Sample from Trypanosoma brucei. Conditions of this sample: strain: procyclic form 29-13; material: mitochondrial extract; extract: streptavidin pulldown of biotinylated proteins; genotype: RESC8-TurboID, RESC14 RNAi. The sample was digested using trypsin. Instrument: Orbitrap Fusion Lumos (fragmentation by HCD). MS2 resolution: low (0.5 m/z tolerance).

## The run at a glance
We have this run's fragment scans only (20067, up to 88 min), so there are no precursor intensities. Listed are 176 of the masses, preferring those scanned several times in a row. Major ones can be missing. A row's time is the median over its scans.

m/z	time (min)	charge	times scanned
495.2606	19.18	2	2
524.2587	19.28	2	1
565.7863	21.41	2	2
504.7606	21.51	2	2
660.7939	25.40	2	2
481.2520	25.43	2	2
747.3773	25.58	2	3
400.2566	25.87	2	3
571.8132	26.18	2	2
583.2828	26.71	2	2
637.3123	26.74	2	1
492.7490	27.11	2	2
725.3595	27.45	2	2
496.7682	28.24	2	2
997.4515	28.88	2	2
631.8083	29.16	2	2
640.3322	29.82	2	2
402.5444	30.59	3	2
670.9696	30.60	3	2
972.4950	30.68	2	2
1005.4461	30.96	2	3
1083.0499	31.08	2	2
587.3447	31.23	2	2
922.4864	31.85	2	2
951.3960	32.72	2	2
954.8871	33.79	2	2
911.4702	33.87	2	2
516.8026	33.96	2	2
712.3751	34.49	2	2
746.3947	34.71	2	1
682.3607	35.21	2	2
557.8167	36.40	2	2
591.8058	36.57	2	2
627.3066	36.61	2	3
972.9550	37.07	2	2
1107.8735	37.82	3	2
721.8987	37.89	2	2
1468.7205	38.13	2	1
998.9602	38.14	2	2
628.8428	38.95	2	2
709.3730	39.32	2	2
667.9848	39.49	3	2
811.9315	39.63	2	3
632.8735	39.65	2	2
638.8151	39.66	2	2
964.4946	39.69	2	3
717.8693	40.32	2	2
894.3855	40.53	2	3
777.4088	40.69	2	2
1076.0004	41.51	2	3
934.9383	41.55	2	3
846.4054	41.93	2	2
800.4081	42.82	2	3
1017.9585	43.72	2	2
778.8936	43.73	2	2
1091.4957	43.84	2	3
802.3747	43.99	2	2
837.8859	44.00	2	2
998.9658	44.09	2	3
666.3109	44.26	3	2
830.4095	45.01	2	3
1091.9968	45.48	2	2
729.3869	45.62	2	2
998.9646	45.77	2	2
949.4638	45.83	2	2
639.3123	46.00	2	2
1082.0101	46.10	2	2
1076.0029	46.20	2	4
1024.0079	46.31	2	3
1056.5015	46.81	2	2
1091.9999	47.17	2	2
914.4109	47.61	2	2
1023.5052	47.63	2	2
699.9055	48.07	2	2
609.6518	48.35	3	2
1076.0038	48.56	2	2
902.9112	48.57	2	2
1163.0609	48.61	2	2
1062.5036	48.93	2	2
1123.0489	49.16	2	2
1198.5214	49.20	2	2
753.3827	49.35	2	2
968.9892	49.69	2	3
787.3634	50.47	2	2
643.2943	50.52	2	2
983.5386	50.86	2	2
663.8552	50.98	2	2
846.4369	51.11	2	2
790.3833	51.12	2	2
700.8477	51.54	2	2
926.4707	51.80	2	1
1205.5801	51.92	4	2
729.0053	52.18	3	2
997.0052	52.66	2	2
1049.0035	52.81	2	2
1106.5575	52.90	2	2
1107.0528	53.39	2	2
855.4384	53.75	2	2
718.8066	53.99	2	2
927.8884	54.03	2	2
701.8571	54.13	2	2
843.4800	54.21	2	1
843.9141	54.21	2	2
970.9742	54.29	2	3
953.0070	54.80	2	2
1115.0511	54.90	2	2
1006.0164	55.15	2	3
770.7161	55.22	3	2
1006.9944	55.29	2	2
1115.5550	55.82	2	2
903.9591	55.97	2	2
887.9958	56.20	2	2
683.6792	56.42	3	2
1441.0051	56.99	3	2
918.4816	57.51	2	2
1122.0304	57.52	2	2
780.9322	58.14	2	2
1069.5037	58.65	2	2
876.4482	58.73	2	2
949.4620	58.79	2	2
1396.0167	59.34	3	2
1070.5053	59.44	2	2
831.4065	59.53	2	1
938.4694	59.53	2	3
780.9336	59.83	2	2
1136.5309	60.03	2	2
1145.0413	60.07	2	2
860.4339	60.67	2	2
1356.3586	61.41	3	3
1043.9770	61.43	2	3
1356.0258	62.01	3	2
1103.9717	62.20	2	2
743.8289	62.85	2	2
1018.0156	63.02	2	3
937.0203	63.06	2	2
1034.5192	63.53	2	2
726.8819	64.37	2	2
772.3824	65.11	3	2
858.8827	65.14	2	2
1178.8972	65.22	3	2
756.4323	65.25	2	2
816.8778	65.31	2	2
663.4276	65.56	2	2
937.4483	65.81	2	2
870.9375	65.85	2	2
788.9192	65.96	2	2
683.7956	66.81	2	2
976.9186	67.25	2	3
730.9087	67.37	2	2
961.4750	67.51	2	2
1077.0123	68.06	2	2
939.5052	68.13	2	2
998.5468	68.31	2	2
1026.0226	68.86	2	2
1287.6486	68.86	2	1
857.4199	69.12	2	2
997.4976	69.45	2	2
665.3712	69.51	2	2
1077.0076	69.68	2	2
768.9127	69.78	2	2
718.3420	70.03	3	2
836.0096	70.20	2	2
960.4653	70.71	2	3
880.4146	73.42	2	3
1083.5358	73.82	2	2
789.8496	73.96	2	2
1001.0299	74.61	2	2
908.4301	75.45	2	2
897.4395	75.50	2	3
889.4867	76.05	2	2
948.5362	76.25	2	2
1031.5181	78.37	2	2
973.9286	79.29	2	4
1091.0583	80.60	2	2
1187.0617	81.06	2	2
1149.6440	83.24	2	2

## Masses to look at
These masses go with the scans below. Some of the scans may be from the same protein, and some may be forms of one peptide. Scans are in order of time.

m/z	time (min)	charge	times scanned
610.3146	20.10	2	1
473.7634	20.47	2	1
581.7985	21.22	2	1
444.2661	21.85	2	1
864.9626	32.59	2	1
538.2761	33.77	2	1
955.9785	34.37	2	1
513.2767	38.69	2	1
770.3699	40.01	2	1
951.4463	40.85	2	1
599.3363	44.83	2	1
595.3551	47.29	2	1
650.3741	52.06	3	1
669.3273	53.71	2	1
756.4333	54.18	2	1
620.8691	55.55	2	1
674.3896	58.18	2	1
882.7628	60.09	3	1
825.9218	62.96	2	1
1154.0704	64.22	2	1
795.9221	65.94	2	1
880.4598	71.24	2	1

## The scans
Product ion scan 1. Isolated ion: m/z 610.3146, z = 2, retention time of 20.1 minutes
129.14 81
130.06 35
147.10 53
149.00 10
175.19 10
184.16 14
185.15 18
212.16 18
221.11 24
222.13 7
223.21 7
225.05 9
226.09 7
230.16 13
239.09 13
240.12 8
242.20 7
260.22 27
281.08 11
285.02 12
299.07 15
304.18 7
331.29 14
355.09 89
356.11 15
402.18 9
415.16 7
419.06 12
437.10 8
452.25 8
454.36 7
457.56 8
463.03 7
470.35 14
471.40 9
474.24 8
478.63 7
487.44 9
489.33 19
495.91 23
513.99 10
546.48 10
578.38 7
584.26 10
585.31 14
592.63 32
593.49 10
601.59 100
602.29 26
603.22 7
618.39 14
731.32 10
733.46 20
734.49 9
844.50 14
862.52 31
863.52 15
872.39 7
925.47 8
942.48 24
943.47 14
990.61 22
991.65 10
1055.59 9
Suggested sequence: QTKEDESAALK (confident, 99%)
Fragment matches:
129.14 81 y1-18
130.06 35 ?
147.10 53 y1
149.00 10 ?
175.19 10 ?
184.16 14 ?
185.15 18 ?
212.16 18 b2-18
221.11 24 ?
222.13 7 ?
223.21 7 ?
225.05 9 ?
226.09 7 ?
230.16 13 b2
239.09 13 ?
240.12 8 ?
242.20 7 y2-18
260.22 27 y2
281.08 11 ?
285.02 12 ?
299.07 15 ?
304.18 7 ?
331.29 14 y3
355.09 89 ?
356.11 15 ?
402.18 9 y4
415.16 7 ?
419.06 12 ?
437.10 8 ?
452.25 8 ?
454.36 7 ?
457.56 8 ?
463.03 7 ?
470.35 14 b4-17
471.40 9 ?
474.24 8 ?
478.63 7 ?
487.44 9 b4
489.33 19 y5
495.91 23 y9^2
513.99 10 ?
546.48 10 y10^2
578.38 7 ?
584.26 10 b5-18
585.31 14 b5-17
592.63 32 ?
593.49 10 ?
601.59 100 parent-18^2
602.29 26 b5
603.22 7 b5 M+1
618.39 14 y6
731.32 10 b6
733.46 20 y7
734.49 9 y7 M+1
844.50 14 ?
862.52 31 y8
863.52 15 y8 M+1
872.39 7 b8-17
925.47 8 ?
942.48 24 b9-18
943.47 14 ?
990.61 22 y9
991.65 10 y9 M+1
1055.59 9 b10-18

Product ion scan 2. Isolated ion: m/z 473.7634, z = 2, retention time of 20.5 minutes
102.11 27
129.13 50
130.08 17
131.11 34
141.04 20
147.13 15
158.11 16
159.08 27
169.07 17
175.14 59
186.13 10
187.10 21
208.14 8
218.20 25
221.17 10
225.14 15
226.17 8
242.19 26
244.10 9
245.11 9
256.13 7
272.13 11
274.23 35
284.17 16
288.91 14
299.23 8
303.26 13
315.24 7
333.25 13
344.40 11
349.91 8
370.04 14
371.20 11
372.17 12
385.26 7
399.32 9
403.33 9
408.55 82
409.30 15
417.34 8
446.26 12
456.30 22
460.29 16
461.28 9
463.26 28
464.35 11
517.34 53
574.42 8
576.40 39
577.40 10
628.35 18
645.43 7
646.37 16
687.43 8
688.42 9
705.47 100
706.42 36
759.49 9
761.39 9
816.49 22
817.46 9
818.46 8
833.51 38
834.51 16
Suggested sequence: IQEIC[+57.0215]KR (confident, 98%)
Fragment matches:
102.11 27 ?
129.13 50 ?
130.08 17 ?
131.11 34 ?
141.04 20 ?
147.13 15 ?
158.11 16 y1-17
159.08 27 ?
169.07 17 ?
175.14 59 y1
186.13 10 ?
187.10 21 ?
208.14 8 ?
218.20 25 ?
221.17 10 ?
225.14 15 b2-17
226.17 8 ?
242.19 26 b2
244.10 9 ?
245.11 9 ?
256.13 7 ?
272.13 11 ?
274.23 35 ?
284.17 16 ?
288.91 14 y4^2
299.23 8 ?
303.26 13 y2
315.24 7 ?
333.25 13 ?
344.40 11 ?
349.91 8 ?
370.04 14 ?
371.20 11 b3
372.17 12 ?
385.26 7 ?
399.32 9 ?
403.33 9 ?
408.55 82 ?
409.30 15 ?
417.34 8 y6^2
446.26 12 y3-17
456.30 22 ?
460.29 16 ?
461.28 9 ?
463.26 28 y3
464.35 11 y3 M+1
517.34 53 ?
574.42 8 ?
576.40 39 y4
577.40 10 y4 M+1
628.35 18 ?
645.43 7 ?
646.37 16 ?
687.43 8 y5-18
688.42 9 y5-17
705.47 100 y5
706.42 36 y5 M+1
759.49 9 ?
761.39 9 ?
816.49 22 y6-17
817.46 9 y6-17 M+1
818.46 8 ?
833.51 38 y6
834.51 16 y6 M+1

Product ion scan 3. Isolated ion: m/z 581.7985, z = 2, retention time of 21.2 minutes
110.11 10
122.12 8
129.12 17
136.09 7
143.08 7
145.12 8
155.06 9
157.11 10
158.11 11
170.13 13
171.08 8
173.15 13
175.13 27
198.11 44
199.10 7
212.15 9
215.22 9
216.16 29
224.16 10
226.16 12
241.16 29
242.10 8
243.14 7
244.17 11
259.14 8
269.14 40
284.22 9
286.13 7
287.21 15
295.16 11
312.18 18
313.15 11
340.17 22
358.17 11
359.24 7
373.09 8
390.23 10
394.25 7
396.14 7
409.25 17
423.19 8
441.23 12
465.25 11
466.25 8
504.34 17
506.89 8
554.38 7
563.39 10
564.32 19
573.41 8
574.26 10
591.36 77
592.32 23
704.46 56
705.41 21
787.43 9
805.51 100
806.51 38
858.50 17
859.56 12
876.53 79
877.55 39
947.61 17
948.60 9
Suggested sequence: GGTAATLSNSQR (confident, 99%)
Fragment matches:
110.11 10 ?
122.12 8 ?
129.12 17 ?
136.09 7 ?
143.08 7 ?
145.12 8 ?
155.06 9 ?
157.11 10 y1-18
158.11 11 y1-17
170.13 13 ?
171.08 8 ?
173.15 13 ?
175.13 27 y1
198.11 44 b3-18
199.10 7 ?
212.15 9 ?
215.22 9 ?
216.16 29 b3
224.16 10 ?
226.16 12 ?
241.16 29 ?
242.10 8 ?
243.14 7 ?
244.17 11 ?
259.14 8 a4
269.14 40 b4-18
284.22 9 ?
286.13 7 y2-17
287.21 15 b4
295.16 11 ?
312.18 18 ?
313.15 11 ?
340.17 22 b5-18
358.17 11 b5
359.24 7 ?
373.09 8 ?
390.23 10 y3
394.25 7 y7-18^2
396.14 7 ?
409.25 17 ?
423.19 8 ?
441.23 12 b6-18
465.25 11 ?
466.25 8 ?
504.34 17 y4
506.89 8 ?
554.38 7 b7-18
563.39 10 ?
564.32 19 ?
573.41 8 ?
574.26 10 ?
591.36 77 y5
592.32 23 y5 M+1
704.46 56 y6
705.41 21 y6 M+1
787.43 9 y7-18
805.51 100 y7
806.51 38 y7 M+1
858.50 17 y8-18
859.56 12 ?
876.53 79 y8
877.55 39 y8 M+1
947.61 17 y9
948.60 9 y9 M+1

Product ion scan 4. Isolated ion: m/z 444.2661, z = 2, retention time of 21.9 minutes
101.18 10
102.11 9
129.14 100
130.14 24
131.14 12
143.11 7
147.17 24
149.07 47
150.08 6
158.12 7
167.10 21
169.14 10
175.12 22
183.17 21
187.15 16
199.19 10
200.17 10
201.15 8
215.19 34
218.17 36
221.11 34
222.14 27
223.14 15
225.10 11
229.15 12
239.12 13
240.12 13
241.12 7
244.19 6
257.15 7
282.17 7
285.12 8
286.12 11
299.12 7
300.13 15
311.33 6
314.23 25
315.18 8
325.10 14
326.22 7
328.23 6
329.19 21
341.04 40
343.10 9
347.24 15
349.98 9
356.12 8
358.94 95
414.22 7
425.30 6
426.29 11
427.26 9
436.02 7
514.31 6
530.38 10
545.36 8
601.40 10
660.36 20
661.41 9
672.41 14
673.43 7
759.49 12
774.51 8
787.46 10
Suggested sequence: KVDVVEAK (confident, 99%)
Fragment matches:
101.18 10 a1
102.11 9 ?
129.14 100 y1-18
130.14 24 ?
131.14 12 ?
143.11 7 ?
147.17 24 y1
149.07 47 ?
150.08 6 ?
158.12 7 ?
167.10 21 ?
169.14 10 ?
175.12 22 ?
183.17 21 ?
187.15 16 ?
199.19 10 ?
200.17 10 ?
201.15 8 ?
215.19 34 ?
218.17 36 y2
221.11 34 ?
222.14 27 ?
223.14 15 ?
225.10 11 ?
229.15 12 ?
239.12 13 ?
240.12 13 ?
241.12 7 ?
244.19 6 ?
257.15 7 ?
282.17 7 ?
285.12 8 ?
286.12 11 ?
299.12 7 ?
300.13 15 ?
311.33 6 ?
314.23 25 ?
315.18 8 ?
325.10 14 b3-18
326.22 7 ?
328.23 6 ?
329.19 21 y3-18
341.04 40 ?
343.10 9 b3
347.24 15 y3
349.98 9 ?
356.12 8 ?
358.94 95 ?
414.22 7 a4
425.30 6 b4-17
426.29 11 ?
427.26 9 ?
436.02 7 ?
514.31 6 ?
530.38 10 ?
545.36 8 y5
601.40 10 ?
660.36 20 y6
661.41 9 y6 M+1
672.41 14 ?
673.43 7 ?
759.49 12 y7
774.51 8 ?
787.46 10 ?

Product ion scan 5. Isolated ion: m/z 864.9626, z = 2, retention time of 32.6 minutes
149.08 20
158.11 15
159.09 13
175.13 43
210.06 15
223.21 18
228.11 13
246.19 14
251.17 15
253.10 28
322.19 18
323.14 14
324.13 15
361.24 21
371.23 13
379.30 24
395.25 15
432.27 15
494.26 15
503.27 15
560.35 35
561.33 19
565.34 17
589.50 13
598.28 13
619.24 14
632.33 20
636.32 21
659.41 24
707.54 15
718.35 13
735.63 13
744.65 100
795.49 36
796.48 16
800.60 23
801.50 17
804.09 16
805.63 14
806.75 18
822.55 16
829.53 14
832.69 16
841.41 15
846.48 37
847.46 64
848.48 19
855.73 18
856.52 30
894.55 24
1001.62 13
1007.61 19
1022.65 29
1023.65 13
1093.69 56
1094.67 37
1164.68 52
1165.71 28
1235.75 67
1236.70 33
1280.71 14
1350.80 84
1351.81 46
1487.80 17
Suggested sequence: KLHDAAAQVYAESAVR (confident, 99%)
Fragment matches:
149.08 20 ?
158.11 15 y1-17
159.09 13 ?
175.13 43 y1
210.06 15 ?
223.21 18 ?
228.11 13 ?
246.19 14 ?
251.17 15 ?
253.10 28 ?
322.19 18 ?
323.14 14 ?
324.13 15 ?
361.24 21 b3-18
371.23 13 ?
379.30 24 b3
395.25 15 ?
432.27 15 y4
494.26 15 b4
503.27 15 ?
560.35 35 ?
561.33 19 y5
565.34 17 b5
589.50 13 ?
598.28 13 ?
619.24 14 ?
632.33 20 y6
636.32 21 b6
659.41 24 ?
707.54 15 b7
718.35 13 ?
735.63 13 y14-18^2
744.65 100 y14^2
795.49 36 y7
796.48 16 y7 M+1
800.60 23 ?
801.50 17 ?
804.09 16 ?
805.63 14 ?
806.75 18 ?
822.55 16 ?
829.53 14 ?
832.69 16 ?
841.41 15 ?
846.48 37 ?
847.46 64 ?
848.48 19 ?
855.73 18 ?
856.52 30 ?
894.55 24 y8
1001.62 13 ?
1007.61 19 ?
1022.65 29 y9
1023.65 13 y9 M+1
1093.69 56 y10
1094.67 37 y10 M+1
1164.68 52 y11
1165.71 28 y11 M+1
1235.75 67 y12
1236.70 33 y12 M+1
1280.71 14 b12-17
1350.80 84 y13
1351.81 46 y13 M+1
1487.80 17 y14

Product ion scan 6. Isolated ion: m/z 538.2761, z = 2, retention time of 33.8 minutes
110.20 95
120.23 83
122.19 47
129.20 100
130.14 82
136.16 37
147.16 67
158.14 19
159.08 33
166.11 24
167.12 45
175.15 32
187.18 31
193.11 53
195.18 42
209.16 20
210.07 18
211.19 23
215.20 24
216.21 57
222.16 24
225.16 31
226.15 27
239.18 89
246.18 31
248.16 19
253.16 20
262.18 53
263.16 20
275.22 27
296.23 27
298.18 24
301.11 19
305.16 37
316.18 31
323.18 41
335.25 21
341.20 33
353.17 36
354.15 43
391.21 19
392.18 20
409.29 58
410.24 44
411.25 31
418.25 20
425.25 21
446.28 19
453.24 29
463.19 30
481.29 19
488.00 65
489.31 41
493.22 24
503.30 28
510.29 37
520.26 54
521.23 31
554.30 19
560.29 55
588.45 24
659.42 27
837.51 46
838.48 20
Suggested sequence: THDVTIFDK (confident, 99%)
Fragment matches:
110.20 95 Imm-H
120.23 83 Imm-F
122.19 47 ?
129.20 100 y1-18
130.14 82 ?
136.16 37 ?
147.16 67 y1
158.14 19 ?
159.08 33 ?
166.11 24 ?
167.12 45 ?
175.15 32 ?
187.18 31 ?
193.11 53 ?
195.18 42 ?
209.16 20 ?
210.07 18 ?
211.19 23 a2
215.20 24 ?
216.21 57 ?
222.16 24 ?
225.16 31 ?
226.15 27 ?
239.18 89 b2
246.18 31 ?
248.16 19 ?
253.16 20 ?
262.18 53 y2
263.16 20 ?
275.22 27 ?
296.23 27 ?
298.18 24 ?
301.11 19 ?
305.16 37 ?
316.18 31 ?
323.18 41 ?
335.25 21 ?
341.20 33 ?
353.17 36 ?
354.15 43 b3
391.21 19 y3-18
392.18 20 ?
409.29 58 y3
410.24 44 ?
411.25 31 ?
418.25 20 ?
425.25 21 a4
446.28 19 ?
453.24 29 b4
463.19 30 ?
481.29 19 ?
488.00 65 y8^2
489.31 41 ?
493.22 24 ?
503.30 28 ?
510.29 37 ?
520.26 54 ?
521.23 31 ?
554.30 19 b5
560.29 55 ?
588.45 24 ?
659.42 27 ?
837.51 46 y7
838.48 20 y7 M+1

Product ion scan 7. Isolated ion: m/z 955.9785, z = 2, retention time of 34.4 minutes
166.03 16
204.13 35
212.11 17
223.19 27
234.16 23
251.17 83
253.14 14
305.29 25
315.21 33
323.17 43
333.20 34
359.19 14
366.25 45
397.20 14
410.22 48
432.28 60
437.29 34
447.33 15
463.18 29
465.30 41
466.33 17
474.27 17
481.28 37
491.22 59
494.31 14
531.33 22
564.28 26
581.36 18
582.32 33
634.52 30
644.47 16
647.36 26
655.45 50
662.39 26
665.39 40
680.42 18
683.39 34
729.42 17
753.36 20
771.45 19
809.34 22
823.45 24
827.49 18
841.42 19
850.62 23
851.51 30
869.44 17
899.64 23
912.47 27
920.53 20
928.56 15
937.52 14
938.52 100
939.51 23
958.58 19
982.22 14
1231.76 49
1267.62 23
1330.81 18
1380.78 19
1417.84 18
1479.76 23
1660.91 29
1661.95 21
Suggested sequence: LHDQSVGTDGQELVVEGK (confident, 99%)
Fragment matches:
166.03 16 ?
204.13 35 y2
212.11 17 ?
223.19 27 a2
234.16 23 b2-17
251.17 83 b2
253.14 14 ?
305.29 25 ?
315.21 33 y3-18
323.17 43 ?
333.20 34 y3
359.19 14 ?
366.25 45 b3
397.20 14 ?
410.22 48 ?
432.28 60 y4
437.29 34 ?
447.33 15 ?
463.18 29 ?
465.30 41 ?
466.33 17 ?
474.27 17 ?
481.28 37 ?
491.22 59 ?
494.31 14 b4
531.33 22 y5
564.28 26 b5-17
581.36 18 b5
582.32 33 ?
634.52 30 b12^2
644.47 16 y6
647.36 26 ?
655.45 50 ?
662.39 26 b6-18
665.39 40 ?
680.42 18 b6
683.39 34 ?
729.42 17 ?
753.36 20 ?
771.45 19 ?
809.34 22 ?
823.45 24 ?
827.49 18 ?
841.42 19 ?
850.62 23 ?
851.51 30 ?
869.44 17 ?
899.64 23 y17^2
912.47 27 ?
920.53 20 ?
928.56 15 ?
937.52 14 ?
938.52 100 ?
939.51 23 ?
958.58 19 y9
982.22 14 ?
1231.76 49 y12
1267.62 23 b12
1330.81 18 y13
1380.78 19 b13
1417.84 18 y14
1479.76 23 b14
1660.91 29 y16
1661.95 21 y16 M+1

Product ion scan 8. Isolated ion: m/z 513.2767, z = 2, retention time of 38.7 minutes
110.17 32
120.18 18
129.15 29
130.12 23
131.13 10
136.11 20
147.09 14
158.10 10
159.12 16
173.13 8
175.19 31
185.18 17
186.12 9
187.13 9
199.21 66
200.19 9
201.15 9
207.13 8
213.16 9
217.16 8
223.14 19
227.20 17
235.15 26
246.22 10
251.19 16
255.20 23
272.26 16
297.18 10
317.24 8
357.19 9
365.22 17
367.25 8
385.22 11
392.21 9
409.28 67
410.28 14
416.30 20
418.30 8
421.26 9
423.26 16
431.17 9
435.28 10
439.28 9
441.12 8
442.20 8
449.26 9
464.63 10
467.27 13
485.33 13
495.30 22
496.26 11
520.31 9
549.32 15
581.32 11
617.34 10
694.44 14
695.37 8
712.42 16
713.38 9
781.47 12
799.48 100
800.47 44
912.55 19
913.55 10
Suggested sequence: LLSYNYPR (confident, 99%)
Fragment matches:
110.17 32 ?
120.18 18 ?
129.15 29 ?
130.12 23 ?
131.13 10 ?
136.11 20 Imm-Y
147.09 14 ?
158.10 10 ?
159.12 16 ?
173.13 8 ?
175.19 31 y1
185.18 17 ?
186.12 9 ?
187.13 9 ?
199.21 66 a2
200.19 9 ?
201.15 9 ?
207.13 8 ?
213.16 9 ?
217.16 8 ?
223.14 19 ?
227.20 17 b2
235.15 26 ?
246.22 10 ?
251.19 16 ?
255.20 23 y2-17
272.26 16 y2
297.18 10 ?
317.24 8 ?
357.19 9 ?
365.22 17 ?
367.25 8 ?
385.22 11 ?
392.21 9 ?
409.28 67 ?
410.28 14 ?
416.30 20 ?
418.30 8 y3-17
421.26 9 ?
423.26 16 ?
431.17 9 ?
435.28 10 y3
439.28 9 ?
441.12 8 ?
442.20 8 ?
449.26 9 ?
464.63 10 ?
467.27 13 ?
485.33 13 ?
495.30 22 ?
496.26 11 ?
520.31 9 ?
549.32 15 y4
581.32 11 ?
617.34 10 ?
694.44 14 ?
695.37 8 ?
712.42 16 y5
713.38 9 y5 M+1
781.47 12 y6-18
799.48 100 y6
800.47 44 y6 M+1
912.55 19 y7
913.55 10 y7 M+1

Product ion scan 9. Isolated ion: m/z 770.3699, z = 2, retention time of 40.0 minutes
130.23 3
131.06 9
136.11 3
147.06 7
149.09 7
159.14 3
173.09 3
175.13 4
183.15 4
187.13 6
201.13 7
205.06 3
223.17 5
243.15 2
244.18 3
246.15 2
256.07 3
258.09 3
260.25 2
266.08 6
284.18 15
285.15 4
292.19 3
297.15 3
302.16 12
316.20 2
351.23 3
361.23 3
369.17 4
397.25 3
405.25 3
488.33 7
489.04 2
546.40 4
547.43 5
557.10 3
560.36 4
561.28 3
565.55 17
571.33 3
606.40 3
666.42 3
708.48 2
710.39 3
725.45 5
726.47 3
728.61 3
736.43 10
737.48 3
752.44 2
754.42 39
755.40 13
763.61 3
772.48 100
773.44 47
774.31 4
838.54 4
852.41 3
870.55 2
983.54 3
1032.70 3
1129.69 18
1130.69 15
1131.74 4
Suggested sequence: unassigned

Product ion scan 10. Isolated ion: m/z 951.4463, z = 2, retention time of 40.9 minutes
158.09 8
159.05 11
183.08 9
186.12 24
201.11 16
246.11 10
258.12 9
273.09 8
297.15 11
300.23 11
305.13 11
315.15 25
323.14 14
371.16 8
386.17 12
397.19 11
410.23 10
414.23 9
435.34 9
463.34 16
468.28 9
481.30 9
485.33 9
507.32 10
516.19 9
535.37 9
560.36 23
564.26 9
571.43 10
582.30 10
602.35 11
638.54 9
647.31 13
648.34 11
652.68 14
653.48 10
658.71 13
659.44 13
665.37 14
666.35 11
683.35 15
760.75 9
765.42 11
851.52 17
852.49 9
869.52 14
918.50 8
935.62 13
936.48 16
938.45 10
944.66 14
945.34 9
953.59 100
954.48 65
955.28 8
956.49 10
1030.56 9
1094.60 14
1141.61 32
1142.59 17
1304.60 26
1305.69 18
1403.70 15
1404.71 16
Suggested sequence: unidentified

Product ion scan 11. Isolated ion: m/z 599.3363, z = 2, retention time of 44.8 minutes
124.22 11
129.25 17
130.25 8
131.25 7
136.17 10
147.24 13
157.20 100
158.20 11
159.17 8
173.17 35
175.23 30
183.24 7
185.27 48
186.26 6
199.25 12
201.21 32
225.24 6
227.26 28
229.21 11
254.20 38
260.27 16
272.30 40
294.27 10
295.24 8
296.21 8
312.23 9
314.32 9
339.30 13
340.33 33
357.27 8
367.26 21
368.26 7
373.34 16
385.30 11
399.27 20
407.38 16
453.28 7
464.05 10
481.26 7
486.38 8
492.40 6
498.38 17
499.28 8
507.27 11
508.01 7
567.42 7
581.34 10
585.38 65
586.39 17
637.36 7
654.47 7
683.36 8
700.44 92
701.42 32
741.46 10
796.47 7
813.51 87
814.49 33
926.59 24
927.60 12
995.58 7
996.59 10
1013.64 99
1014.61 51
Suggested sequence: AISLLDSVSHR (confident, 99%)
Fragment matches:
124.22 11 ?
129.25 17 ?
130.25 8 ?
131.25 7 ?
136.17 10 ?
147.24 13 ?
157.20 100 a2 or y1-18
158.20 11 ?
159.17 8 ?
173.17 35 ?
175.23 30 y1
183.24 7 ?
185.27 48 b2
186.26 6 ?
199.25 12 ?
201.21 32 ?
225.24 6 ?
227.26 28 ?
229.21 11 ?
254.20 38 b3-18
260.27 16 ?
272.30 40 b3
294.27 10 y2-18
295.24 8 ?
296.21 8 ?
312.23 9 y2
314.32 9 ?
339.30 13 ?
340.33 33 ?
357.27 8 a4
367.26 21 b4-18
368.26 7 ?
373.34 16 ?
385.30 11 b4
399.27 20 y3
407.38 16 y7^2
453.28 7 ?
464.05 10 y8^2
481.26 7 y4-17
486.38 8 ?
492.40 6 ?
498.38 17 y4 or b5
499.28 8 ?
507.27 11 y9^2
508.01 7 ?
567.42 7 y5-18
581.34 10 ?
585.38 65 y5
586.39 17 y5 M+1
637.36 7 ?
654.47 7 ?
683.36 8 y6-17
700.44 92 y6
701.42 32 y6 M+1
741.46 10 ?
796.47 7 y7-17
813.51 87 y7
814.49 33 y7 M+1
926.59 24 y8
927.60 12 y8 M+1
995.58 7 y9-18
996.59 10 y9-17
1013.64 99 y9
1014.61 51 y9 M+1

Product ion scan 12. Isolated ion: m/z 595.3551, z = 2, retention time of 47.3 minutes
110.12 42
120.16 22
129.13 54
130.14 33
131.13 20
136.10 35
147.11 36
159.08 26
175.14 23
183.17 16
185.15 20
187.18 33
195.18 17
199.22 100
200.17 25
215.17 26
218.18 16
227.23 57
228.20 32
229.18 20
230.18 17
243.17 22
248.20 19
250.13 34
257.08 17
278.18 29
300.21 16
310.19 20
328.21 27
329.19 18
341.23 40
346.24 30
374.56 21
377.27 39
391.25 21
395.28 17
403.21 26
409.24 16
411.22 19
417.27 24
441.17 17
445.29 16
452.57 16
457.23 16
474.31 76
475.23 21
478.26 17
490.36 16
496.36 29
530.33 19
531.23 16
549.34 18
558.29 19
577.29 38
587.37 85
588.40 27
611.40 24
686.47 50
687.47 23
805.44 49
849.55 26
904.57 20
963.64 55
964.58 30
Suggested sequence: ILNYVLGAQAK (confident, 99%)
Fragment matches:
110.12 42 ?
120.16 22 ?
129.13 54 y1-18
130.14 33 ?
131.13 20 ?
136.10 35 Imm-Y
147.11 36 y1
159.08 26 ?
175.14 23 ?
183.17 16 ?
185.15 20 ?
187.18 33 ?
195.18 17 ?
199.22 100 a2
200.17 25 ?
215.17 26 ?
218.18 16 y2
227.23 57 b2
228.20 32 ?
229.18 20 ?
230.18 17 ?
243.17 22 ?
248.20 19 ?
250.13 34 ?
257.08 17 ?
278.18 29 ?
300.21 16 ?
310.19 20 ?
328.21 27 y3-18
329.19 18 ?
341.23 40 b3
346.24 30 y3
374.56 21 ?
377.27 39 ?
391.25 21 ?
395.28 17 ?
403.21 26 ?
409.24 16 ?
411.22 19 ?
417.27 24 y4
441.17 17 ?
445.29 16 ?
452.57 16 ?
457.23 16 y5-17
474.31 76 y5
475.23 21 y5 M+1
478.26 17 ?
490.36 16 ?
496.36 29 ?
530.33 19 ?
531.23 16 ?
549.34 18 ?
558.29 19 ?
577.29 38 ?
587.37 85 y6
588.40 27 y6 M+1
611.40 24 ?
686.47 50 y7
687.47 23 y7 M+1
805.44 49 ?
849.55 26 y8
904.57 20 ?
963.64 55 y9
964.58 30 y9 M+1

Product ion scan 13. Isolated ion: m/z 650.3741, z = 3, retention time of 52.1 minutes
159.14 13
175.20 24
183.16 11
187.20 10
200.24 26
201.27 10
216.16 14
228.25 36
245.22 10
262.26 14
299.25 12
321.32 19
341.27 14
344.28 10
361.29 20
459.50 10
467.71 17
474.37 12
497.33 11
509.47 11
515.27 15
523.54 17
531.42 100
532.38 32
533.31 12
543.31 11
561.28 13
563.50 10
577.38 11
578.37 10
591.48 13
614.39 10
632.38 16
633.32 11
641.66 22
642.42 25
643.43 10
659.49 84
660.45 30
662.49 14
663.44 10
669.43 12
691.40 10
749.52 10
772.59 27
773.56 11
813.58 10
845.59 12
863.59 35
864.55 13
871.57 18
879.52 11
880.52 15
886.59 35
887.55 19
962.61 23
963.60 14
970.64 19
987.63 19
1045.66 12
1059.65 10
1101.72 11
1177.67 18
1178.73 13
Suggested sequence: LNILHASNVTNIQGIVSR (confident, 99%)
Fragment matches:
159.14 13 ?
175.20 24 y1
183.16 11 ?
187.20 10 ?
200.24 26 a2
201.27 10 ?
216.16 14 ?
228.25 36 b2
245.22 10 y2-17
262.26 14 y2
299.25 12 ?
321.32 19 ?
341.27 14 b3
344.28 10 y3-17
361.29 20 y3
459.50 10 ?
467.71 17 ?
474.37 12 y4
497.33 11 ?
509.47 11 ?
515.27 15 ?
523.54 17 b10-18^2
531.42 100 y5
532.38 32 ?
533.31 12 ?
543.31 11 ?
561.28 13 ?
563.50 10 ?
577.38 11 ?
578.37 10 ?
591.48 13 b5
614.39 10 ?
632.38 16 ?
633.32 11 ?
641.66 22 ?
642.42 25 y6-17
643.43 10 y6-17 M+1
659.49 84 y6
660.45 30 y6 M+1
662.49 14 b6
663.44 10 ?
669.43 12 ?
691.40 10 ?
749.52 10 b7
772.59 27 y7
773.56 11 y7 M+1
813.58 10 ?
845.59 12 b8-18
863.59 35 b8
864.55 13 b8 M+1
871.57 18 ?
879.52 11 ?
880.52 15 ?
886.59 35 y8
887.55 19 y8 M+1
962.61 23 b9
963.60 14 b9 M+1
970.64 19 y9-17
987.63 19 y9
1045.66 12 b10-18
1059.65 10 ?
1101.72 11 ?
1177.67 18 b11
1178.73 13 b11 M+1

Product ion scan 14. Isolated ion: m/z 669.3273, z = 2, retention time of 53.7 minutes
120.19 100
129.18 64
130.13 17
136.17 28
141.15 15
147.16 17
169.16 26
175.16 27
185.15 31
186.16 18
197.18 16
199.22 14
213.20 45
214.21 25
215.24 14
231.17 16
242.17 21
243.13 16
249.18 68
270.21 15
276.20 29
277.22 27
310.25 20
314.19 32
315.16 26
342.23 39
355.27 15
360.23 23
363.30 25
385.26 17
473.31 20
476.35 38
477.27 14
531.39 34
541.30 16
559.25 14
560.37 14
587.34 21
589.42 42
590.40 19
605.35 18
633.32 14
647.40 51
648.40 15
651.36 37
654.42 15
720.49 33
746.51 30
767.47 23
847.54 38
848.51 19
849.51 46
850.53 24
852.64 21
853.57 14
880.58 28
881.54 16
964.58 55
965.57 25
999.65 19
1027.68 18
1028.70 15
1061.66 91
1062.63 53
Suggested sequence: FEPDEMLLSTR (confident, 99%)
Fragment matches:
120.19 100 ?
129.18 64 ?
130.13 17 ?
136.17 28 ?
141.15 15 ?
147.16 17 ?
169.16 26 ?
175.16 27 y1
185.15 31 ?
186.16 18 ?
197.18 16 ?
199.22 14 ?
213.20 45 ?
214.21 25 ?
215.24 14 ?
231.17 16 ?
242.17 21 ?
243.13 16 ?
249.18 68 a2
270.21 15 ?
276.20 29 y2
277.22 27 b2
310.25 20 ?
314.19 32 ?
315.16 26 ?
342.23 39 ?
355.27 15 ?
360.23 23 ?
363.30 25 y3
385.26 17 ?
473.31 20 ?
476.35 38 y4
477.27 14 y4 M+1
531.39 34 y9^2
541.30 16 ?
559.25 14 ?
560.37 14 ?
587.34 21 ?
589.42 42 y5
590.40 19 y5 M+1
605.35 18 ?
633.32 14 ?
647.40 51 ?
648.40 15 ?
651.36 37 ?
654.42 15 ?
720.49 33 y6
746.51 30 ?
767.47 23 ?
847.54 38 ?
848.51 19 ?
849.51 46 y7
850.53 24 y7 M+1
852.64 21 ?
853.57 14 ?
880.58 28 ?
881.54 16 ?
964.58 55 y8
965.57 25 y8 M+1
999.65 19 ?
1027.68 18 ?
1028.70 15 ?
1061.66 91 y9
1062.63 53 ?

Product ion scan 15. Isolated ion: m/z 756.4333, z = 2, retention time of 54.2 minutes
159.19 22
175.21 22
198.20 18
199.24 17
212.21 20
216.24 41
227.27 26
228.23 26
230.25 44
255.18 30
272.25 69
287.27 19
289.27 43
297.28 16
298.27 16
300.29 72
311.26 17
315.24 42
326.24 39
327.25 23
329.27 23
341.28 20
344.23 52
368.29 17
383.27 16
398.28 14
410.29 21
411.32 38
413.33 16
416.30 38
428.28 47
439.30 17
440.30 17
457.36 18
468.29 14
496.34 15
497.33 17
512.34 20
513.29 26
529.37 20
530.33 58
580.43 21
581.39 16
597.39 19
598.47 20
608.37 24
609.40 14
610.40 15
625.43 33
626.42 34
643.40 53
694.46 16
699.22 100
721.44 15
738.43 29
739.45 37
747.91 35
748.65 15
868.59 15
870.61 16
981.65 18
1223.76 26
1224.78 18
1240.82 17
Suggested sequence: DRLQELLILENR (confident, 99%)
Fragment matches:
159.19 22 ?
175.21 22 y1
198.20 18 ?
199.24 17 ?
212.21 20 ?
216.24 41 ?
227.27 26 ?
228.23 26 ?
230.25 44 ?
255.18 30 b2-17
272.25 69 b2
287.27 19 ?
289.27 43 y2
297.28 16 ?
298.27 16 ?
300.29 72 ?
311.26 17 ?
315.24 42 ?
326.24 39 ?
327.25 23 ?
329.27 23 ?
341.28 20 ?
344.23 52 ?
368.29 17 b3-17
383.27 16 ?
398.28 14 ?
410.29 21 ?
411.32 38 ?
413.33 16 ?
416.30 38 ?
428.28 47 ?
439.30 17 ?
440.30 17 ?
457.36 18 ?
468.29 14 ?
496.34 15 b4-17
497.33 17 ?
512.34 20 ?
513.29 26 b4
529.37 20 ?
530.33 58 ?
580.43 21 ?
581.39 16 ?
597.39 19 ?
598.47 20 ?
608.37 24 ?
609.40 14 ?
610.40 15 ?
625.43 33 b5-17
626.42 34 ?
643.40 53 ?
694.46 16 ?
699.22 100 y11^2
721.44 15 ?
738.43 29 b6-17
739.45 37 ?
747.91 35 parent-18^2
748.65 15 ?
868.59 15 b7
870.61 16 y7
981.65 18 b8
1223.76 26 b10
1224.78 18 b10 M+1
1240.82 17 y10

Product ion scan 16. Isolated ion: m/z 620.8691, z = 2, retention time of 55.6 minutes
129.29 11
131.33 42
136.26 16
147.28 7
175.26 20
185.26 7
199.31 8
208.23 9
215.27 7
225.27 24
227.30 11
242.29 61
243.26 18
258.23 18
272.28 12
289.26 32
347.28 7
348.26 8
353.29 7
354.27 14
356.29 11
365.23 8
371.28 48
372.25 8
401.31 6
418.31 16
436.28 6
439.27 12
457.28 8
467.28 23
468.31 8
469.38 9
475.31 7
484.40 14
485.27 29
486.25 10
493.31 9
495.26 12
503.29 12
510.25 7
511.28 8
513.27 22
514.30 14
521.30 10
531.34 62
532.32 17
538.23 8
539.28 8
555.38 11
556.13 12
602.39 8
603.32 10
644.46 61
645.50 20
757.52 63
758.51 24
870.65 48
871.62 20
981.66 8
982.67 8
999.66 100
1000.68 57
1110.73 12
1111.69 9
Relative to scan 15, the neutral mass is about 271.13 Da lighter. Recurring here: that scan's y1, y2 and y7. Moved by the same mass: scan 15's b4 to 242.29 (b2 here).
Suggested sequence: LQELLILENR (confident, 99%)
Fragment matches:
129.29 11 ?
131.33 42 ?
136.26 16 ?
147.28 7 ?
175.26 20 y1
185.26 7 ?
199.31 8 ?
208.23 9 ?
215.27 7 ?
225.27 24 b2-17
227.30 11 ?
242.29 61 b2
243.26 18 ?
258.23 18 ?
272.28 12 y2-17
289.26 32 y2
347.28 7 ?
348.26 8 ?
353.29 7 b3-18
354.27 14 b3-17
356.29 11 ?
365.23 8 ?
371.28 48 b3
372.25 8 b3 M+1
401.31 6 y3-17
418.31 16 y3
436.28 6 ?
439.27 12 ?
457.28 8 ?
467.28 23 b4-17
468.31 8 b4-17 M+1
469.38 9 ?
475.31 7 ?
484.40 14 b4
485.27 29 ?
486.25 10 ?
493.31 9 ?
495.26 12 ?
503.29 12 ?
510.25 7 ?
511.28 8 ?
513.27 22 ?
514.30 14 ?
521.30 10 ?
531.34 62 y4
532.32 17 y4 M+1
538.23 8 ?
539.28 8 ?
555.38 11 ?
556.13 12 ?
602.39 8 ?
603.32 10 ?
644.46 61 y5
645.50 20 y5 M+1
757.52 63 y6
758.51 24 y6 M+1
870.65 48 y7
871.62 20 y7 M+1
981.66 8 y8-18
982.67 8 ?
999.66 100 y8
1000.68 57 y8 M+1
1110.73 12 y9-17
1111.69 9 y9-17 M+1

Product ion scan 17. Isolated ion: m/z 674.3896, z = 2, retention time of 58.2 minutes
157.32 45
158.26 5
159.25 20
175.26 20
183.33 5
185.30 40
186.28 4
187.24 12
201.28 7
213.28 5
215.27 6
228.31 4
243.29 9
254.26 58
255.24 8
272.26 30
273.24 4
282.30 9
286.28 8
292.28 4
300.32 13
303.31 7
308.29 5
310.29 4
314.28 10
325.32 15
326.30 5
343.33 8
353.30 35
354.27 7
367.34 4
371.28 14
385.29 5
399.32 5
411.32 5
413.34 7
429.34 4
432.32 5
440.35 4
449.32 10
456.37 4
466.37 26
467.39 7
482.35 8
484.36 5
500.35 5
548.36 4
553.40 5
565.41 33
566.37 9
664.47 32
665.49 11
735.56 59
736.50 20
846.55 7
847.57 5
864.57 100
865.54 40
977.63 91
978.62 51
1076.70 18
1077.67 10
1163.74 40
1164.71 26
Suggested sequence: ALSVIEAVVYQR (confident, 99%)
Fragment matches:
157.32 45 a2
158.26 5 ?
159.25 20 ?
175.26 20 y1
183.33 5 ?
185.30 40 b2
186.28 4 ?
187.24 12 ?
201.28 7 ?
213.28 5 ?
215.27 6 ?
228.31 4 ?
243.29 9 ?
254.26 58 b3-18
255.24 8 ?
272.26 30 b3
273.24 4 ?
282.30 9 ?
286.28 8 y2-17
292.28 4 ?
300.32 13 ?
303.31 7 y2
308.29 5 ?
310.29 4 ?
314.28 10 ?
325.32 15 ?
326.30 5 ?
343.33 8 a4
353.30 35 b4-18
354.27 7 ?
367.34 4 ?
371.28 14 b4
385.29 5 ?
399.32 5 ?
411.32 5 ?
413.34 7 ?
429.34 4 ?
432.32 5 ?
440.35 4 ?
449.32 10 y3-17
456.37 4 a5
466.37 26 y3 or b5-18
467.39 7 ?
482.35 8 ?
484.36 5 b5
500.35 5 ?
548.36 4 y4-17
553.40 5 ?
565.41 33 y4
566.37 9 y4 M+1
664.47 32 y5
665.49 11 ?
735.56 59 y6
736.50 20 y6 M+1
846.55 7 y7-18
847.57 5 ?
864.57 100 y7
865.54 40 y7 M+1
977.63 91 y8
978.62 51 y8 M+1
1076.70 18 y9
1077.67 10 y9 M+1
1163.74 40 y10
1164.71 26 y10 M+1

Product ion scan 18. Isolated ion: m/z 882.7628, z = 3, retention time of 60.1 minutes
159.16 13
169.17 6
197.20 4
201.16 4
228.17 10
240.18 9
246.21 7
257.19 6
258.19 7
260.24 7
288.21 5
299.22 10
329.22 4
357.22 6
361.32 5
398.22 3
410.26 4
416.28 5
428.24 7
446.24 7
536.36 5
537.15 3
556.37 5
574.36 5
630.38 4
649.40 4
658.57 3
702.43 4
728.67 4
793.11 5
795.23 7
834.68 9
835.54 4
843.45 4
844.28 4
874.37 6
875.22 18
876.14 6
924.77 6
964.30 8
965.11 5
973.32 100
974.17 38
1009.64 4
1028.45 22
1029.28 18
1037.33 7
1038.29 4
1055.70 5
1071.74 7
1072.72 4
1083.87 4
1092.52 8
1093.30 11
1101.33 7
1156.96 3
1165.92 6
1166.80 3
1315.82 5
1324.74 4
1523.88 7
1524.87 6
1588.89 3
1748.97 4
Suggested sequence: SASAEQQPVC[+57.0215]SADEDLREALQTIK (confident, 99%)
Fragment matches:
159.16 13 b2
169.17 6 ?
197.20 4 ?
201.16 4 ?
228.17 10 b3-18
240.18 9 ?
246.21 7 b3
257.19 6 ?
258.19 7 ?
260.24 7 y2
288.21 5 ?
299.22 10 b4-18
329.22 4 ?
357.22 6 ?
361.32 5 y3
398.22 3 ?
410.26 4 ?
416.28 5 ?
428.24 7 b5-18
446.24 7 b5
536.36 5 y9^2
537.15 3 ?
556.37 5 b6-18
574.36 5 b6
630.38 4 ?
649.40 4 ?
658.57 3 y11^2
702.43 4 b7
728.67 4 ?
793.11 5 ?
795.23 7 ?
834.68 9 ?
835.54 4 ?
843.45 4 ?
844.28 4 ?
874.37 6 ?
875.22 18 y15^2
876.14 6 ?
924.77 6 y16^2
964.30 8 ?
965.11 5 ?
973.32 100 y17^2
974.17 38 ?
1009.64 4 ?
1028.45 22 y18-18^2 or y18-17^2
1029.28 18 ?
1037.33 7 y18^2
1038.29 4 ?
1055.70 5 ?
1071.74 7 y9
1072.72 4 y9 M+1
1083.87 4 ?
1092.52 8 y19-17^2 or y19-18^2
1093.30 11 ?
1101.33 7 y19^2
1156.96 3 ?
1165.92 6 y20^2
1166.80 3 ?
1315.82 5 y11
1324.74 4 ?
1523.88 7 ?
1524.87 6 ?
1588.89 3 y14
1748.97 4 y15

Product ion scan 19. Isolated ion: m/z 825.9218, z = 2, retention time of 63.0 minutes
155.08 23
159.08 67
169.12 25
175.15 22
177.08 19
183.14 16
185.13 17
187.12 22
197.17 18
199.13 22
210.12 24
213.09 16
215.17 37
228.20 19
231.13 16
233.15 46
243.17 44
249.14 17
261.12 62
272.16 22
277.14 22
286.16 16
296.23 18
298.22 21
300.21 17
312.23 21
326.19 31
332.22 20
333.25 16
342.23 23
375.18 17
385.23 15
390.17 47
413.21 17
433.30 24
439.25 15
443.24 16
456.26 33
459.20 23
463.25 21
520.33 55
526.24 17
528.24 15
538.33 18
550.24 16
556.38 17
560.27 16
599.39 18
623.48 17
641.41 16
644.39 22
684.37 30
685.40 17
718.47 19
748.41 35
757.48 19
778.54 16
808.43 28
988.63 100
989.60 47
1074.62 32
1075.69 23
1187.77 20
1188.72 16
Suggested sequence: M[+15.9949]LEC[+57.0215]IPLTMLTAGGK (confident, 99%)
Fragment matches:
155.08 23 ?
159.08 67 ?
169.12 25 ?
175.15 22 ?
177.08 19 ?
183.14 16 ?
185.13 17 ?
187.12 22 y2-17
197.17 18 ?
199.13 22 ?
210.12 24 ?
213.09 16 ?
215.17 37 ?
228.20 19 ?
231.13 16 ?
233.15 46 a2
243.17 44 y3-18 or b2-18
249.14 17 ?
261.12 62 y3 or b2
272.16 22 ?
277.14 22 ?
286.16 16 ?
296.23 18 ?
298.22 21 ?
300.21 17 ?
312.23 21 ?
326.19 31 ?
332.22 20 y4
333.25 16 ?
342.23 23 ?
375.18 17 ?
385.23 15 ?
390.17 47 b3
413.21 17 ?
433.30 24 y5
439.25 15 ?
443.24 16 ?
456.26 33 ?
459.20 23 ?
463.25 21 ?
520.33 55 ?
526.24 17 ?
528.24 15 ?
538.33 18 ?
550.24 16 b4
556.38 17 ?
560.27 16 ?
599.39 18 ?
623.48 17 ?
641.41 16 ?
644.39 22 ?
684.37 30 ?
685.40 17 ?
718.47 19 ?
748.41 35 ?
757.48 19 ?
778.54 16 y8
808.43 28 ?
988.63 100 y10
989.60 47 y10 M+1
1074.62 32 ?
1075.69 23 ?
1187.77 20 ?
1188.72 16 ?

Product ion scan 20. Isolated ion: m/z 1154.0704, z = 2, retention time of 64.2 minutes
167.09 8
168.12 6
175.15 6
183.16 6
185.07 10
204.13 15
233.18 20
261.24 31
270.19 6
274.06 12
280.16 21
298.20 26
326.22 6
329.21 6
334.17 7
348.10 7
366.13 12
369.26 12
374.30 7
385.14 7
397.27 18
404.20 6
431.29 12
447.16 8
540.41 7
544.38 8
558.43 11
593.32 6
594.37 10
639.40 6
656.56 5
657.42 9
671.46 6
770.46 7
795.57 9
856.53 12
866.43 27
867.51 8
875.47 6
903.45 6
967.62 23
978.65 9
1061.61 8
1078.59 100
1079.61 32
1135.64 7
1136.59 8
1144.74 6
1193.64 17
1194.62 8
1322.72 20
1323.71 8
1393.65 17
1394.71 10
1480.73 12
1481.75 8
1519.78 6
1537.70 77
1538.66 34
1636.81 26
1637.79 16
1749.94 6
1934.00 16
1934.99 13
Suggested sequence: FLLPSLVGSAEDPDANSYGAQR (confident, 99%)
Fragment matches:
167.09 8 ?
168.12 6 ?
175.15 6 y1
183.16 6 ?
185.07 10 ?
204.13 15 ?
233.18 20 a2
261.24 31 b2
270.19 6 ?
274.06 12 ?
280.16 21 ?
298.20 26 ?
326.22 6 ?
329.21 6 ?
334.17 7 ?
348.10 7 ?
366.13 12 ?
369.26 12 ?
374.30 7 ?
385.14 7 ?
397.27 18 ?
404.20 6 ?
431.29 12 y4
447.16 8 ?
540.41 7 b5-18
544.38 8 ?
558.43 11 b5
593.32 6 ?
594.37 10 y5
639.40 6 ?
656.56 5 ?
657.42 9 ?
671.46 6 b6
770.46 7 b7
795.57 9 y7
856.53 12 ?
866.43 27 y8
867.51 8 y8 M+1
875.47 6 y17^2
903.45 6 ?
967.62 23 b10-18
978.65 9 ?
1061.61 8 y10-17
1078.59 100 y10
1079.61 32 y10 M+1
1135.64 7 ?
1136.59 8 ?
1144.74 6 ?
1193.64 17 y11
1194.62 8 y11 M+1
1322.72 20 y12
1323.71 8 y12 M+1
1393.65 17 y13
1394.71 10 y13 M+1
1480.73 12 y14
1481.75 8 y14 M+1
1519.78 6 y15-18
1537.70 77 y15
1538.66 34 y15 M+1
1636.81 26 y16
1637.79 16 y16 M+1
1749.94 6 y17
1934.00 16 y19 or b19
1934.99 13 ?

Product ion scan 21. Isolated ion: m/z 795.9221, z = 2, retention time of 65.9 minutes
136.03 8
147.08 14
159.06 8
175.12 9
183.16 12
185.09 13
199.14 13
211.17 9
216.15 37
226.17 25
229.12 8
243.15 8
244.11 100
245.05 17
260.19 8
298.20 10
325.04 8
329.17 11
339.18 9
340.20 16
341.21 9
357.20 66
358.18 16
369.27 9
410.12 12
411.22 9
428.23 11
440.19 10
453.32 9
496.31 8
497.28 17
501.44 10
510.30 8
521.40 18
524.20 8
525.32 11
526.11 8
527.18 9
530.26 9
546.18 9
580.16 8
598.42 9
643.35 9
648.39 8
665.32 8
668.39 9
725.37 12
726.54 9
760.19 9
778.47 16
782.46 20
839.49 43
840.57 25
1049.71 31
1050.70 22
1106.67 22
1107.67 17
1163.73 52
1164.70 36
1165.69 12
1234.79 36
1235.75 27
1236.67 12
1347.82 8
Suggested sequence: NELAGGPLGGGFNFLK (confident, 99%)
Fragment matches:
136.03 8 ?
147.08 14 y1
159.06 8 ?
175.12 9 ?
183.16 12 ?
185.09 13 ?
199.14 13 ?
211.17 9 ?
216.15 37 a2
226.17 25 b2-18
229.12 8 ?
243.15 8 ?
244.11 100 b2
245.05 17 ?
260.19 8 y2
298.20 10 ?
325.04 8 ?
329.17 11 a3
339.18 9 b3-18
340.20 16 b3-17
341.21 9 ?
357.20 66 b3
358.18 16 b3 M+1
369.27 9 ?
410.12 12 ?
411.22 9 ?
428.23 11 b4
440.19 10 ?
453.32 9 ?
496.31 8 ?
497.28 17 ?
501.44 10 ?
510.30 8 ?
521.40 18 y4
524.20 8 ?
525.32 11 b6-17
526.11 8 ?
527.18 9 ?
530.26 9 ?
546.18 9 ?
580.16 8 ?
598.42 9 ?
643.35 9 ?
648.39 8 ?
665.32 8 ?
668.39 9 y5
725.37 12 y6
726.54 9 ?
760.19 9 ?
778.47 16 ?
782.46 20 y7
839.49 43 y8
840.57 25 y8 M+1
1049.71 31 y10
1050.70 22 y10 M+1
1106.67 22 y11
1107.67 17 y11 M+1
1163.73 52 y12
1164.70 36 y12 M+1
1165.69 12 ?
1234.79 36 y13
1235.75 27 y13 M+1
1236.67 12 ?
1347.82 8 y14

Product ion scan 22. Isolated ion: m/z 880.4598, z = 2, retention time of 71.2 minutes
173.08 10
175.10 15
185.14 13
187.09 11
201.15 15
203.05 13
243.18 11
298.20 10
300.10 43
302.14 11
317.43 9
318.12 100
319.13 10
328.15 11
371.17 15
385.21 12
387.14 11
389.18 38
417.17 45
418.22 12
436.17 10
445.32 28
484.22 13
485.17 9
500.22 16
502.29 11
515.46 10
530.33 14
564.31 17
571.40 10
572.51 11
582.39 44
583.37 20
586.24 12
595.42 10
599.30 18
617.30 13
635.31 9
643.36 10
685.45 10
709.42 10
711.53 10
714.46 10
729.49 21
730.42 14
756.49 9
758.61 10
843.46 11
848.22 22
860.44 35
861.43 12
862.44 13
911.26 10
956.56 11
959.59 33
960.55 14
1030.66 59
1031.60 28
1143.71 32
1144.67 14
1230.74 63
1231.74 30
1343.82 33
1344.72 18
Suggested sequence: DSDVLSLAVMFHGLQK (confident, 99%)
Fragment matches:
173.08 10 ?
175.10 15 a2
185.14 13 b2-18
187.09 11 ?
201.15 15 ?
203.05 13 b2
243.18 11 ?
298.20 10 ?
300.10 43 b3-18
302.14 11 ?
317.43 9 ?
318.12 100 b3
319.13 10 ?
328.15 11 ?
371.17 15 ?
385.21 12 ?
387.14 11 ?
389.18 38 a4
417.17 45 b4
418.22 12 b4 M+1
436.17 10 ?
445.32 28 y4
484.22 13 ?
485.17 9 ?
500.22 16 ?
502.29 11 a5
515.46 10 ?
530.33 14 b5
564.31 17 y5-18
571.40 10 ?
572.51 11 y10^2
582.39 44 y5
583.37 20 y5 M+1
586.24 12 ?
595.42 10 ?
599.30 18 b6-18
617.30 13 b6
635.31 9 ?
643.36 10 ?
685.45 10 ?
709.42 10 ?
711.53 10 y6-18
714.46 10 ?
729.49 21 y6
730.42 14 b7
756.49 9 ?
758.61 10 ?
843.46 11 y7-17
848.22 22 ?
860.44 35 y7
861.43 12 y7 M+1
862.44 13 ?
911.26 10 ?
956.56 11 ?
959.59 33 y8
960.55 14 y8 M+1
1030.66 59 y9
1031.60 28 ?
1143.71 32 y10
1144.67 14 y10 M+1
1230.74 63 y11
1231.74 30 y11 M+1
1343.82 33 y12
1344.72 18 y12 M+1

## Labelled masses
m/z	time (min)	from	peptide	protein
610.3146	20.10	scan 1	QTKEDESAALK	Uncharacterized protein (Q388F3)
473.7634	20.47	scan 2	IQEIC[+57.0215]KR	Tb08.10K10.250
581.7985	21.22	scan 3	GGTAATLSNSQR	Tb08.30P3.260
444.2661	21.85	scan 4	KVDVVEAK	Tb08.30P3.260
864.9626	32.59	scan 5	KLHDAAAQVYAESAVR	Uncharacterized protein (Q388F3)
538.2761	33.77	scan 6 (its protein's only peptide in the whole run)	THDVTIFDK	Tb05.1P6.520 (rests on one peptide)
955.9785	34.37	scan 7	LHDQSVGTDGQELVVEGK	Uncharacterized protein (Q388F3)
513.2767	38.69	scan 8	LLSYNYPR	Tb08.10K10.250
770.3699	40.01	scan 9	unassigned	-
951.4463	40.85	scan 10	unassigned	-
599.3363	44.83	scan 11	AISLLDSVSHR	Tb08.10K10.250
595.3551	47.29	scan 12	ILNYVLGAQAK	Tb08.30P3.260
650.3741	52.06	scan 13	LNILHASNVTNIQGIVSR	Tb08.10K10.250
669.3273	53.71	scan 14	FEPDEMLLSTR	Uncharacterized protein (Q388F3)
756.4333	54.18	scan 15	DRLQELLILENR	Uncharacterized protein (Q388F3)
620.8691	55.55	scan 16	LQELLILENR	Uncharacterized protein (Q388F3)
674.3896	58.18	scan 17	ALSVIEAVVYQR	Tb08.10K10.250
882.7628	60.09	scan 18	SASAEQQPVC[+57.0215]SADEDLREALQTIK	Uncharacterized protein (Q388F3)
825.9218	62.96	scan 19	M[+15.9949]LEC[+57.0215]IPLTMLTAGGK	Tb08.10K10.250
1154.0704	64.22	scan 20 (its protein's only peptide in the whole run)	FLLPSLVGSAEDPDANSYGAQR	EF-hand domain-containing protein (Q38F99) (rests on one peptide)
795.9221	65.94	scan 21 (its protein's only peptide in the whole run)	NELAGGPLGGGFNFLK	Tb03.26J7.640 (rests on one peptide)
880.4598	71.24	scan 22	DSDVLSLAVMFHGLQK	Tb08.10K10.250

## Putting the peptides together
- Scans 1, 5, 7, 14, 15, 16 and 18: 7 peptides of Uncharacterized protein (Tb10.61.2220, Q388F3). These scans cover residues 66-76, 92-103, 130-171, 359-369 and 394-409 of its 420 residues.
- Scans 2, 8, 11, 13, 17, 19 and 22: 7 peptides of Uncharacterized protein (Tb08.10K10.250, Q57YT8). These scans cover residues 424-448, 495-502, 585-595, 604-618, 645-656 and 829-844 of its 1007 residues.
- Scans 3, 4 and 12: 3 peptides of TLC domain-containing protein (Tb08.30P3.260, Q57V92). These scans cover residues 113-124, 255-265 and 275-282 of its 397 residues.